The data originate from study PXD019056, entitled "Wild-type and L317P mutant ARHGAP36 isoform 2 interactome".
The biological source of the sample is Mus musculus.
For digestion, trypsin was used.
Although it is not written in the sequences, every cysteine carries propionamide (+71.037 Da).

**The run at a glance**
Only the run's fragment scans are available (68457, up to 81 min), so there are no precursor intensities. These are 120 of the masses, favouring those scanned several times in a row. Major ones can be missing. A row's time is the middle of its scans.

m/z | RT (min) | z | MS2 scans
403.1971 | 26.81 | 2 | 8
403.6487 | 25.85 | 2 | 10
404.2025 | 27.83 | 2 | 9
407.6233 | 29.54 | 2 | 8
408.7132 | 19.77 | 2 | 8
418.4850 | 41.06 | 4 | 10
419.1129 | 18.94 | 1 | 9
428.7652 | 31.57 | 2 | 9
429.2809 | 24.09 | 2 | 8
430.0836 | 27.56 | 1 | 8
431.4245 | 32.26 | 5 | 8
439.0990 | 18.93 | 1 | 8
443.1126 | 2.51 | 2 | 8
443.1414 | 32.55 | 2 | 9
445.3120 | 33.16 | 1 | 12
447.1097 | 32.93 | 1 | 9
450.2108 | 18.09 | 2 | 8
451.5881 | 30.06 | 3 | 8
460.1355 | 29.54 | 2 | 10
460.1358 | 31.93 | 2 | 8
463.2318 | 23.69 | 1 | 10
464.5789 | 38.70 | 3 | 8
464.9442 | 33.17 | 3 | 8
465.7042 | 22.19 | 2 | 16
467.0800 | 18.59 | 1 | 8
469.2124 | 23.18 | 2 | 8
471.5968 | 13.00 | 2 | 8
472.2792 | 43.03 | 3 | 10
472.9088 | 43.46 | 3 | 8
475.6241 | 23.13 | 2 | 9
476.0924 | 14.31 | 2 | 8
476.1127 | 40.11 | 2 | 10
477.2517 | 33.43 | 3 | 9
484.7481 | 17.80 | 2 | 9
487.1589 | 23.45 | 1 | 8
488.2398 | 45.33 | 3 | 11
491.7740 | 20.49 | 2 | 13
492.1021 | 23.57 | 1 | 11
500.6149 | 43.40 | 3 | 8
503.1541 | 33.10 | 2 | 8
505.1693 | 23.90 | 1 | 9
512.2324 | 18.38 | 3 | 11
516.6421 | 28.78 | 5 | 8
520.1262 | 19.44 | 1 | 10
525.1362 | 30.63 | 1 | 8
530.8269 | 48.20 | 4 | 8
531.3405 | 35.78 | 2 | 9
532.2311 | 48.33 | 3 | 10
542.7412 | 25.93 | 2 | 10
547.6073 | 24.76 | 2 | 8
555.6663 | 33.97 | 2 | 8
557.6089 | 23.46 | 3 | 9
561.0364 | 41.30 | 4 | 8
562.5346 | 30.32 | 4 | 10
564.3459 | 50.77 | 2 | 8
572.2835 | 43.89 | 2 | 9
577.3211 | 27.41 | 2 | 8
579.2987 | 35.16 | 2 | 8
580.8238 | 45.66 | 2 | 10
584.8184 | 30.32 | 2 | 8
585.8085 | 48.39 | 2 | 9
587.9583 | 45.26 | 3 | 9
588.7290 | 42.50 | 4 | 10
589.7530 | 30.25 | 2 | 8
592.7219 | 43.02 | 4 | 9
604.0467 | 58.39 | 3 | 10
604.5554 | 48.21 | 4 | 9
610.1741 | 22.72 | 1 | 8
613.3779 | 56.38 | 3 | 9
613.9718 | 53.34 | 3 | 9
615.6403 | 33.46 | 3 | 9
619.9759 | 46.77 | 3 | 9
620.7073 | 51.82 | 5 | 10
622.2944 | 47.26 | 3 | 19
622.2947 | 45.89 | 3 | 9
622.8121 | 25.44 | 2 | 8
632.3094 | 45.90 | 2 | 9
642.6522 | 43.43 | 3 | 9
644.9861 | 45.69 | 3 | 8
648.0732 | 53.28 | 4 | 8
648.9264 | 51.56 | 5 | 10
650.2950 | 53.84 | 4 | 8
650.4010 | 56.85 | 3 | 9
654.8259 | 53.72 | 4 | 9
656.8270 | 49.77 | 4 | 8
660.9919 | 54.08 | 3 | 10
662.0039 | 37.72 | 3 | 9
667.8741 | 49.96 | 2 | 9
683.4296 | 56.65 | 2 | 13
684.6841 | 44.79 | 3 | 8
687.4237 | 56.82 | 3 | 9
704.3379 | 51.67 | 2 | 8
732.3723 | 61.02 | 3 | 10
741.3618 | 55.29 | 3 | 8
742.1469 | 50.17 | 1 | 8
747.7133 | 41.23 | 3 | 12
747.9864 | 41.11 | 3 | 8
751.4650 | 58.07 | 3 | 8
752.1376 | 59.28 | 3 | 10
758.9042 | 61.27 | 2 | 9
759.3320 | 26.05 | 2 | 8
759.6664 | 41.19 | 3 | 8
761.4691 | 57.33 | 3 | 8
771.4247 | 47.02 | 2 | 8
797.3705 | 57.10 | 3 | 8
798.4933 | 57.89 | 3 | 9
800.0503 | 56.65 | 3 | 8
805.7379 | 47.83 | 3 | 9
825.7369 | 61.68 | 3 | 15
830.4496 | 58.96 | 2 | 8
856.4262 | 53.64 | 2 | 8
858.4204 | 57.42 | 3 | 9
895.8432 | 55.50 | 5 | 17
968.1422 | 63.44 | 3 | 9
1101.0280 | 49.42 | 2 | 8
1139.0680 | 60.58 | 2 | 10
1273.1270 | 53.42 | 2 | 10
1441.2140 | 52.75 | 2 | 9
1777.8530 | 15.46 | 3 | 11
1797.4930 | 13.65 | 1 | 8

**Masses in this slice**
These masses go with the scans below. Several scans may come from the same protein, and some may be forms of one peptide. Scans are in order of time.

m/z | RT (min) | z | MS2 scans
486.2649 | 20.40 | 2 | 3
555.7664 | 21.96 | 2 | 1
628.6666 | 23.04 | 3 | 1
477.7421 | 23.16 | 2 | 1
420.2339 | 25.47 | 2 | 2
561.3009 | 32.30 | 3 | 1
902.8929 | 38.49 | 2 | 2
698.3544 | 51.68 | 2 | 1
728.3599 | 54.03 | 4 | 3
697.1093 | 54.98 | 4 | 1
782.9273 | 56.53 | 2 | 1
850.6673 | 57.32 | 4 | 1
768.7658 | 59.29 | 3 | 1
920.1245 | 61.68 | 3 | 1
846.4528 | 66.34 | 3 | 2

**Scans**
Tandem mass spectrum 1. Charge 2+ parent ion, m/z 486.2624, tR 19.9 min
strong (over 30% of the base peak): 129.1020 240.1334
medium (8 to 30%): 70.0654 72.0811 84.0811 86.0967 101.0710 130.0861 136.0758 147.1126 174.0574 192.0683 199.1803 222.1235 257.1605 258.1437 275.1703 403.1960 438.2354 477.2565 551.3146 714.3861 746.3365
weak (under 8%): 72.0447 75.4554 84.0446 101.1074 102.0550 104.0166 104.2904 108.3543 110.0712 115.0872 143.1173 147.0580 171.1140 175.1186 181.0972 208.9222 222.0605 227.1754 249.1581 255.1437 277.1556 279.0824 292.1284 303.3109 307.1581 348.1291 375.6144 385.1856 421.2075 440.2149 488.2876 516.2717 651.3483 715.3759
Suggested sequence: EKYLYQK (0.99)
Assignments:
* 84.04 = imm(E-H2O)
* 84.08 = imm(K-NH3)
* 86.10 = imm(L/I)
* 101.07 = imm(Q)
* 101.11 = imm(K)
* 102.06 = a1
* 129.10 = y1-H2O
* 130.09 = y1-NH3
* 136.08 = imm(Y)
* 147.11 = y1
* 240.13 = b2-H2O
* 257.16 = y2-H2O
* 258.14 = b2
* 275.17 = y2
* 403.20 = b3-H2O
* 421.21 = b3
* 438.24 = y3
* 440.21 = int. YLY
* 477.26 = p-H2O++
* 516.27 = b4-H2O
* 551.31 = y4
* 714.39 = y5

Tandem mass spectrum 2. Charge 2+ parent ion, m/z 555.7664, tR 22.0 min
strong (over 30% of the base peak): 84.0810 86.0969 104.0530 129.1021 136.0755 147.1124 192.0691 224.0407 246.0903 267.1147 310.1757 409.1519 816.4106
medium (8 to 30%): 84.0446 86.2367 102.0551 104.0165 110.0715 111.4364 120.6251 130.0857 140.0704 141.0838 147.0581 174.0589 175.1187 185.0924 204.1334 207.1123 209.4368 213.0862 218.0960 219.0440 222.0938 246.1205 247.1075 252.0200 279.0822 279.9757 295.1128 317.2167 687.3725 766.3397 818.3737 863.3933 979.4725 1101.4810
Suggested sequence: MYENQQLGK (0.99)
Assignments:
* 84.04 = imm(E-H2O)
* 84.08 = imm(K-NH3)
* 86.10 = imm(L/I)
* 102.06 = imm(E)
* 104.05 = imm(M)
* 129.10 = y1-H2O
* 130.09 = y1-NH3
* 136.08 = imm(Y)
* 147.11 = y1
* 204.13 = y2
* 267.11 = a2
* 295.11 = b2
* 317.22 = y3
* 687.37 = y6
* 816.41 = y7
* 979.47 = y8

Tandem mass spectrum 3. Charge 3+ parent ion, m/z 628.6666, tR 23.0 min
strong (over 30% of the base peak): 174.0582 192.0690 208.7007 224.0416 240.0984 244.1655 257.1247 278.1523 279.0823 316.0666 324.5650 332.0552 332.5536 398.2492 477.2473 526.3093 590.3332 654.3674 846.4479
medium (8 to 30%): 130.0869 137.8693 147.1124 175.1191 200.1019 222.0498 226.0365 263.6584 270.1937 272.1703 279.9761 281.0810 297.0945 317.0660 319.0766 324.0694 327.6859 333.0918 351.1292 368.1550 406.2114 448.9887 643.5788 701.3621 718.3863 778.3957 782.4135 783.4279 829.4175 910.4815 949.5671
Suggested sequence: RLQQQQQQQQLAQMK (0.99)
Assignments:
* 130.09 = y1-NH3
* 147.11 = y1
* 263.66 = b4++
* 270.19 = b2
* 278.15 = y2
* 327.69 = b5++
* 398.25 = b3
* 406.21 = y3
* 477.25 = y4
* 526.31 = b4
* 590.33 = y5
* 654.37 = b5
* 701.36 = y6-NH3
* 718.39 = y6
* 829.42 = y7-NH3
* 846.45 = y7
* 910.48 = b7

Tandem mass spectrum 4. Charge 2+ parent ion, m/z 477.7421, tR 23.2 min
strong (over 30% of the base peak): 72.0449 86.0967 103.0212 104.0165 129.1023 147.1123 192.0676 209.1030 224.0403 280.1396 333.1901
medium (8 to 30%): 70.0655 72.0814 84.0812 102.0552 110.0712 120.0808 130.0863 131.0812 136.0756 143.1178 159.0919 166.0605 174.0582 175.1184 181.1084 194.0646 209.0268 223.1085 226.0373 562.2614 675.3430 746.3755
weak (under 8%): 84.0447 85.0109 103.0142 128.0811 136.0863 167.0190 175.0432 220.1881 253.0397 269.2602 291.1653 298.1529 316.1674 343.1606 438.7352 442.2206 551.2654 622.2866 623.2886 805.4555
Suggested sequence: AHALGGDWK (0.99)
Assignments:
* 84.08 = imm(K-NH3)
* 86.10 = imm(L/I)
* 110.07 = imm(H)
* 129.10 = y1-H2O
* 130.09 = y1-NH3
* 147.11 = y1
* 159.09 = imm(W)
* 181.11 = a2
* 209.10 = b2
* 280.14 = b3
* 316.17 = y2-NH3
* 333.19 = y2
* 343.16 = int. LGGD
* 442.22 = y8++
* 562.26 = y5
* 622.29 = b7
* 675.34 = y6
* 746.38 = y7

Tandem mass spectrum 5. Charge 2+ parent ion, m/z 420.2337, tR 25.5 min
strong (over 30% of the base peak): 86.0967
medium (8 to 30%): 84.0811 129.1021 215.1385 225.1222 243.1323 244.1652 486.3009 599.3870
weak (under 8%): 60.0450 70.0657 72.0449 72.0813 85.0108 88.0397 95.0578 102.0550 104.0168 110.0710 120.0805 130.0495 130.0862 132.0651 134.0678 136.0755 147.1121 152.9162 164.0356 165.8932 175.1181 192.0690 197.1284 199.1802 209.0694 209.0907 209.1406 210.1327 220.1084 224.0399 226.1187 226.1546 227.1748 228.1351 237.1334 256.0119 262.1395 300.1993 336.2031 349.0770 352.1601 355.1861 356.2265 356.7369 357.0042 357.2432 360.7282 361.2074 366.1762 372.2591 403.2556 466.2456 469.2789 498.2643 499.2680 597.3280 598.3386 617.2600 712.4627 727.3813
Suggested sequence: EIVHDVK (0.85); alternatively other (0.15)
Assignments:
* 72.08 = imm(V)
* 84.08 = imm(K-NH3)
* 86.10 = imm(L/I)
* 88.04 = imm(D)
* 102.06 = a1
* 110.07 = imm(H)
* 129.10 = y1-H2O
* 130.09 = y1-NH3
* 147.11 = y1
* 209.14 = int. VH-CO
* 215.14 = a2
* 225.12 = b2-H2O
* 237.13 = int. VH
* 243.13 = b2
* 352.16 = int. VHD
* 361.21 = y3
* 498.26 = y4
* 597.33 = y5

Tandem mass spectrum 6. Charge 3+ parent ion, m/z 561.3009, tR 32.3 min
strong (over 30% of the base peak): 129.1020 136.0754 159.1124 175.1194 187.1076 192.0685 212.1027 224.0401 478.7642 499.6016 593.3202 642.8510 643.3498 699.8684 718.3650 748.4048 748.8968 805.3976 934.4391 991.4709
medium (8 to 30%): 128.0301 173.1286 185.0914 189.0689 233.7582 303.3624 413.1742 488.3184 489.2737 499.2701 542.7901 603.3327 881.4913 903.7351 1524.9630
Suggested sequence: VSPNVTQPVRDLGSGR (0.99)
Assignments:
* 159.11 = a2
* 175.12 = y1
* 187.11 = b2
* 478.76 = y9++
* 489.27 = y5
* 499.27 = y14+++
* 499.60 = y14+++ isotope
* 542.79 = y10++
* 593.32 = y11++
* 642.85 = y12++
* 643.35 = y12++ isotope
* 699.87 = y13++
* 748.40 = y14++
Another precursor seems to contribute: MGESDDSILR (2+), giving b2 189.07, y4 488.32, y6 718.37, y7 805.40, y8 934.44

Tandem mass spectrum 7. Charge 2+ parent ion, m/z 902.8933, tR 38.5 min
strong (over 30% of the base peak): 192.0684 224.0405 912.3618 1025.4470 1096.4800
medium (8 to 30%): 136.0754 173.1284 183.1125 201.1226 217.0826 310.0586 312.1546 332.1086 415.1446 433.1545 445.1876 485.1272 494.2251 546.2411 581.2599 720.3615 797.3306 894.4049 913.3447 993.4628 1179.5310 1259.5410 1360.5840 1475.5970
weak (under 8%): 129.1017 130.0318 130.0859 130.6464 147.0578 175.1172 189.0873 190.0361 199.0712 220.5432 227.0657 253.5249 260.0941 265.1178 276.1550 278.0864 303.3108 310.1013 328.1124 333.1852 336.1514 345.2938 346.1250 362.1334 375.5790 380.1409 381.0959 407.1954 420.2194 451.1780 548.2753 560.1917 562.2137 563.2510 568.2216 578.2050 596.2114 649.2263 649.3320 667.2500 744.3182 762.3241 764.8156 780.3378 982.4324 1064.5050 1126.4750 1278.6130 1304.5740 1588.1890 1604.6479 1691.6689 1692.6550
Suggested sequence: ISEDTYALDSESSMEK (0.99)
Assignments:
* 129.10 = y1-H2O
* 130.09 = y1-NH3
* 136.08 = imm(Y)
* 173.13 = a2
* 183.11 = b2-H2O
* 201.12 = b2
* 276.16 = y2
* 312.15 = b3-H2O
* 328.11 = int. EDT-H2O
* 332.11 = int. SED
* 336.15 = int. TYA
* 346.13 = int. EDT
* 362.13 = int. DTY-H2O
* 380.14 = int. DTY
* 407.20 = y3
* 433.15 = int. SEDT
* 445.19 = b4
* 451.18 = int. DTYA
* 494.23 = y4
* 546.24 = b5
* 563.25 = y5-H2O
* 581.26 = y5
* 762.32 = b7-H2O
* 780.34 = b7
* 797.33 = y7
* 912.36 = y8
* 1025.45 = y9
* 1096.48 = y10
* 1259.54 = y11
* 1360.58 = y12
* 1475.60 = y13
* 1604.65 = y14
* 1691.67 = y15

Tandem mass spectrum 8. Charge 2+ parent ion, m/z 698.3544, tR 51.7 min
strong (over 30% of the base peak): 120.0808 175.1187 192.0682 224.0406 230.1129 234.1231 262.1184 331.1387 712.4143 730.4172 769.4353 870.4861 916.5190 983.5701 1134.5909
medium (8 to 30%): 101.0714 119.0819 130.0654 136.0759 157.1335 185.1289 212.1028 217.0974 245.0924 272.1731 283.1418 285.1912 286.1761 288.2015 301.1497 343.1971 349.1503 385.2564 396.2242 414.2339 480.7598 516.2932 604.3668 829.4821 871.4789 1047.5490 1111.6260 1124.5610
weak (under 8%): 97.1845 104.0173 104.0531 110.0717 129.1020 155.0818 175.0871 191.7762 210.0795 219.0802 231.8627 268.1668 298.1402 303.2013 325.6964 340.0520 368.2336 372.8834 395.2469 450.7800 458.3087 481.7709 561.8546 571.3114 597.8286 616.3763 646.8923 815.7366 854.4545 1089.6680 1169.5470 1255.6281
Suggested sequence: NFSMSVNSAAVLR (0.99)
Assignments:
* 104.05 = imm(M)
* 120.08 = imm(F)
* 175.12 = y1
* 212.10 = int. SAA-H2O
* 219.08 = int. SM
* 230.11 = int. SAA
* 234.12 = a2
* 245.09 = b2-NH3
* 262.12 = b2
* 283.14 = int. SVN-H2O
* 288.20 = y2
* 301.15 = int. SVN
* 331.14 = b3-H2O
* 349.15 = b3
* 458.31 = y4
* 616.38 = y6
* 712.41 = y7-H2O
* 730.42 = y7
* 829.48 = y8
* 916.52 = y9
* 1047.55 = y10
* 1134.59 = y11
Another precursor seems to contribute: LATQLTGPVMPIR (2+), giving b2 185.13, b3 286.18, y3 385.26, b4 414.23, y4 516.29, y7 769.44, y8 870.49, y9 983.57, y10 1111.63

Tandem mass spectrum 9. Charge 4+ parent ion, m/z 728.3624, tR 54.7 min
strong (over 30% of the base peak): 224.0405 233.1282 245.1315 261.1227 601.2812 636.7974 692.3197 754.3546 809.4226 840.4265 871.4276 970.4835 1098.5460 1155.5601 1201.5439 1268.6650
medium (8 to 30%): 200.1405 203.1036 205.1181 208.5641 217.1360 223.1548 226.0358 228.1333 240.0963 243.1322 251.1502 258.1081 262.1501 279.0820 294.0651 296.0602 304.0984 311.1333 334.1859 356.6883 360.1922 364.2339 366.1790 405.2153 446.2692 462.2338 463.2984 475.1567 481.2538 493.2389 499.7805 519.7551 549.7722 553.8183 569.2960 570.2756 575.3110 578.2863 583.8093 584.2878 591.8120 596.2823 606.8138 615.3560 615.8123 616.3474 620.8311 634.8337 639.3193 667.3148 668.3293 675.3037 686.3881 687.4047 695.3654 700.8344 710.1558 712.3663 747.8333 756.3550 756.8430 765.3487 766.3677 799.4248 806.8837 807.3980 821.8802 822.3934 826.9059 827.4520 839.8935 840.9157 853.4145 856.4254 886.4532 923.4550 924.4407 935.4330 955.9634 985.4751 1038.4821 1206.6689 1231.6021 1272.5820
Suggested sequence: LNQSQREELGLIEQAYDNPHEALSR (0.99)
Assignments:
* 200.14 = a2
* 228.13 = b2
* 262.15 = y2
* 356.69 = y6++
* 405.22 = y7++
* 446.27 = y4
* 462.23 = y8++
* 493.24 = b8++
* 519.76 = y9++
* 549.77 = b9++
* 569.30 = b10-H2O++
* 575.31 = y5
* 578.29 = b10++
* 601.28 = y10++
* 634.83 = b11++
* 636.80 = y11++
* 692.32 = y12-NH3++
* 700.83 = y12++
* 712.37 = y6
* 756.36 = y13-H2O++
* 756.84 = y13-NH3++
* 765.35 = y13++
* 809.42 = y7
* 821.88 = y14++
* 822.39 = b21+++
* 856.43 = b7
* 923.46 = y8
* 985.48 = b8
* 1038.48 = y9
* 1098.55 = b9
* 1155.56 = b10
* 1201.54 = y10
* 1268.67 = b11
* 1272.58 = y11

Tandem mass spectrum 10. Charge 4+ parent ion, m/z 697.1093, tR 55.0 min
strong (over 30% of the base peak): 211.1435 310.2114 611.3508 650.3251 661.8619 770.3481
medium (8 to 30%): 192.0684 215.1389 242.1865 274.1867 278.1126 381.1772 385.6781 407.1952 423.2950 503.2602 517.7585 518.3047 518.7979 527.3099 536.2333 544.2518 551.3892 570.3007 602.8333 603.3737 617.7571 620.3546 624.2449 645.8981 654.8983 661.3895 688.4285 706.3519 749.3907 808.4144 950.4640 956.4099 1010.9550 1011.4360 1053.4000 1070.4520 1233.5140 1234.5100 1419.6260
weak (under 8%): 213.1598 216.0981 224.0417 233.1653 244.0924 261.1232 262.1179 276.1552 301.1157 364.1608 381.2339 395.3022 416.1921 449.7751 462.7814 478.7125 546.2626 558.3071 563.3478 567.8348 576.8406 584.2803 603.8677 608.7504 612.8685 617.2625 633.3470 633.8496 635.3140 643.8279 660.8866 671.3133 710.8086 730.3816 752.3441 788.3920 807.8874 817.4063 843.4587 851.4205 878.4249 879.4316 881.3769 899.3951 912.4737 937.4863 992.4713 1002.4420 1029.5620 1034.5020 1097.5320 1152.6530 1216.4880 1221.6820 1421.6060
Suggested sequence: LTPLVLKPFGNSVSVYNGEPEHMEK (0.90)
Assignments:
* 215.14 = b2
* 276.16 = y2
* 301.12 = int. NGE
* 310.21 = int. PLV
* 364.16 = int. PEH
* 385.68 = y6++
* 407.20 = y3
* 416.19 = int. PFGN
* 423.30 = int. PLVL
* 478.71 = y8++
* 544.25 = y4
* 551.39 = int. PLVLK
* 608.75 = y10-NH3++
* 617.26 = y10++
* 624.24 = int. PEHME
* 752.34 = y6-H2O
* 770.35 = y6
* 881.38 = y7-H2O
* 899.40 = y7
* 956.41 = y8
* 1002.44 = y18-NH3++
* 1010.96 = y18++
* 1070.45 = y9
* 1216.49 = y10-NH3
* 1233.51 = y10
* 1234.51 = y10 isotope
* 1419.63 = y12

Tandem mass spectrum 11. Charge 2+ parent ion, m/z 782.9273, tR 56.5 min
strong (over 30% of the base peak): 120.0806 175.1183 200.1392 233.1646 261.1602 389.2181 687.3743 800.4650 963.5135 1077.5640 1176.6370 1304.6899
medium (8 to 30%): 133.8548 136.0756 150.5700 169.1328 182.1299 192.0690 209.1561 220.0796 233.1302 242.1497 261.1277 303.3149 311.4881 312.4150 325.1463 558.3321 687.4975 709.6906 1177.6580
Suggested sequence: FIQVNYLENGIVR (0.99)
Assignments:
* 120.08 = imm(F)
* 136.08 = imm(Y)
* 175.12 = y1
* 233.16 = a2
* 242.15 = int. IQ
* 261.16 = b2
* 389.22 = b3
* 558.33 = y5
* 687.37 = y6
* 800.47 = y7
* 963.51 = y8
* 1077.56 = y9
* 1176.64 = y10
* 1304.69 = y11

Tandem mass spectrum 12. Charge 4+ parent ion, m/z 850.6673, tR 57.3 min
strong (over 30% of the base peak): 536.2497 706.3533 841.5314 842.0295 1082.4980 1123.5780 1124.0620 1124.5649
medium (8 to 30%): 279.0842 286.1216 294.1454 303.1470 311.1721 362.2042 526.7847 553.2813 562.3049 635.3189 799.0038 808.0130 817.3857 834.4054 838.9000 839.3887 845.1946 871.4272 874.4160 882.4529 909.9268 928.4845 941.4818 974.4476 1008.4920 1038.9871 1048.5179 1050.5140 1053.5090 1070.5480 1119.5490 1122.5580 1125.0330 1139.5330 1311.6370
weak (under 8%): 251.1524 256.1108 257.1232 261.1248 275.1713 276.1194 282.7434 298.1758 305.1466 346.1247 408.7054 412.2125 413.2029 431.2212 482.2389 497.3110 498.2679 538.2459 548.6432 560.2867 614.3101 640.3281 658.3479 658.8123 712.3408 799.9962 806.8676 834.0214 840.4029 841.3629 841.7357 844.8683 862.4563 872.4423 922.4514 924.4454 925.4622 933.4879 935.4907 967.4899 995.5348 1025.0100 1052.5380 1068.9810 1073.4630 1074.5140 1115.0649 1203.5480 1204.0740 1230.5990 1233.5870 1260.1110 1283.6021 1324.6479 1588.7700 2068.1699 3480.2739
Suggested sequence: TPVVQDLELGALSEEAAGGDEDREKEILMER (0.90)
Assignments:
* 298.18 = b3
* 640.33 = b6
* 838.90 = y14++
* 874.42 = y15++
* 882.45 = b8
* 909.93 = y16++
* 974.45 = y17++
* 995.53 = b9
* 1038.99 = y18++
* 1082.50 = y19++
* 1123.58 = b11
Another precursor seems to contribute: CKPVNTFVHESLADVQAVCSQK (3+), giving y2 275.17, b2 303.15, y3 362.20, y4 536.25, y5 635.32, y6 706.35, y7 834.41, y10 1119.55

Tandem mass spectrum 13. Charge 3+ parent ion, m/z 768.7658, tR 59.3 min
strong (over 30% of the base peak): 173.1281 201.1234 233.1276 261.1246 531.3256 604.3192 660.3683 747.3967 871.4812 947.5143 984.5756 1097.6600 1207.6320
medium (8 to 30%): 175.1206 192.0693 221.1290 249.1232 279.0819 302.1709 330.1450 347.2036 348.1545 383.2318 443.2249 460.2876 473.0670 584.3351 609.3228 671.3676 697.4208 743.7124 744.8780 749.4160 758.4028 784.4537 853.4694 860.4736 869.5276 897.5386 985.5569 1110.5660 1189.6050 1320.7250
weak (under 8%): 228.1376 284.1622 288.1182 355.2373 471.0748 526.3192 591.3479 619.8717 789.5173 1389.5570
Suggested sequence: TVTVNDKLILPYSLSEAITAR (0.99)
Assignments:
* 173.13 = a2
* 175.12 = y1
* 201.12 = b2
* 233.13 = int. PY-CO
* 261.12 = int. PY
* 284.16 = b3-H2O
* 288.12 = int. SEA
* 302.17 = b3
* 330.15 = int. PYS-H2O
* 347.20 = y3
* 348.15 = int. PYS
* 383.23 = b4-H2O
* 460.29 = y4
* 531.33 = y5
* 604.32 = y11++
* 660.37 = y6
* 747.40 = y7
* 758.40 = b7
* 853.47 = b8-H2O
* 860.47 = y8
* 871.48 = b8
* 947.51 = y9
* 984.58 = b9
* 1097.66 = b10
* 1110.57 = y10
* 1207.63 = y11
* 1320.73 = y12

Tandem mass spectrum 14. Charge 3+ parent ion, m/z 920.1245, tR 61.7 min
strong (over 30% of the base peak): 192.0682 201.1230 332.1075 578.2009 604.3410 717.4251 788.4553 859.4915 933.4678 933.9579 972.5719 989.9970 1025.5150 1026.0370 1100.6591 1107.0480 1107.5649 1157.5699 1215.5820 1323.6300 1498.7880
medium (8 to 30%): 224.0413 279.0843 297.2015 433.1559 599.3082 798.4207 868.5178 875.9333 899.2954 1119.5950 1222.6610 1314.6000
Suggested sequence: ISEDTYALDSESSMEKLAALSASLAR (0.90)
Assignments:
* 201.12 = b2
* 332.11 = int. SED
* 604.34 = y6
* 717.43 = y7
* 788.46 = y8
* 859.49 = y9
* 875.93 = y17++
* 933.47 = y18++
* 972.57 = y10
* 990.00 = y19++
* 1025.52 = y20++
* 1100.66 = y11
* 1107.05 = y21++
* 1157.57 = y22++
* 1314.60 = y25-NH3++

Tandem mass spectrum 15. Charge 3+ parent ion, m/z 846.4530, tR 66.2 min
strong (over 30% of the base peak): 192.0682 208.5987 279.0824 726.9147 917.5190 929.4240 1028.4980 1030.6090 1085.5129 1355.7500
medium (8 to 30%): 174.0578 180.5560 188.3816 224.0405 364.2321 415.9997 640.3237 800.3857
Suggested sequence: ATGRDEGLEVGPPEVLDTLSQLLK (0.90)
Assignments:
* 640.32 = b13++
* 726.91 = y13++
* 800.39 = b8
* 917.52 = y8
* 929.42 = b9
* 1028.50 = b10
* 1030.61 = y9
* 1085.51 = b11
* 1355.75 = y12

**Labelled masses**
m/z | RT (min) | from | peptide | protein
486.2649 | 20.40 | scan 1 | EKYLYQK | Pes1
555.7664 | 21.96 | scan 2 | MYENQQLGK | Myo9b
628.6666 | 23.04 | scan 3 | RLQQQQQQQQLAQMK | Gigyf2
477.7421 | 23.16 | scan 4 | AHALGGDWK | Nol9
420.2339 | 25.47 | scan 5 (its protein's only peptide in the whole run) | EIVHDVK | Aplp2 (rests on one peptide)
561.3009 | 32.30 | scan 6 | VSPNVTQPVRDLGSGR | Nol9
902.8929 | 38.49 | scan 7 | ISEDTYALDSESSMEK | Pes1
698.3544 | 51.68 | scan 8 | NFSMSVNSAAVLR | Gigyf2
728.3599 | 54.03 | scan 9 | LNQSQREELGLIEQAYDNPHEALSR | Prpf8
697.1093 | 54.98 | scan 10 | LTPLVLKPFGNSVSVYNGEPEHMEK | Lbr
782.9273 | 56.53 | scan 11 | FIQVNYLENGIVR | Myo9b
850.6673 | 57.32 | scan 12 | TPVVQDLELGALSEEAAGGDEDREKEILMER | Myo9b
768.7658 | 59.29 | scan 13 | TVTVNDKLILPYSLSEAITAR | Myo9b
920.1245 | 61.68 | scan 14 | ISEDTYALDSESSMEKLAALSASLAR | Pes1
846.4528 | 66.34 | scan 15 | ATGRDEGLEVGPPEVLDTLSQLLK | Myo9b

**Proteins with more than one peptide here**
- Scans 1, 7 and 14: 3 peptides of Pescadillo homolog (Pes1, Q9EQ61). These scans cover residues 260-285 and 540-546 of its 584 residues.
- Scans 2, 11, 12, 13 and 15: 5 peptides of Unconventional myosin-IXb (Myo9b, Q9QY06). These scans cover residues 202-210, 299-311, 420-443, 458-478 and 1896-1926 of its 2114 residues.
- Scans 3 and 8: 2 peptides of GRB10-interacting GYF protein 2 (Gigyf2, Q6Y7W8). These scans cover residues 91-103 and 909-923 of its 1291 residues.
- Scans 4 and 6: 2 peptides of Polynucleotide 5'-hydroxyl-kinase NOL9 (Nol9, Q3TZX8). These scans cover residues 55-63 and 127-142 of its 714 residues.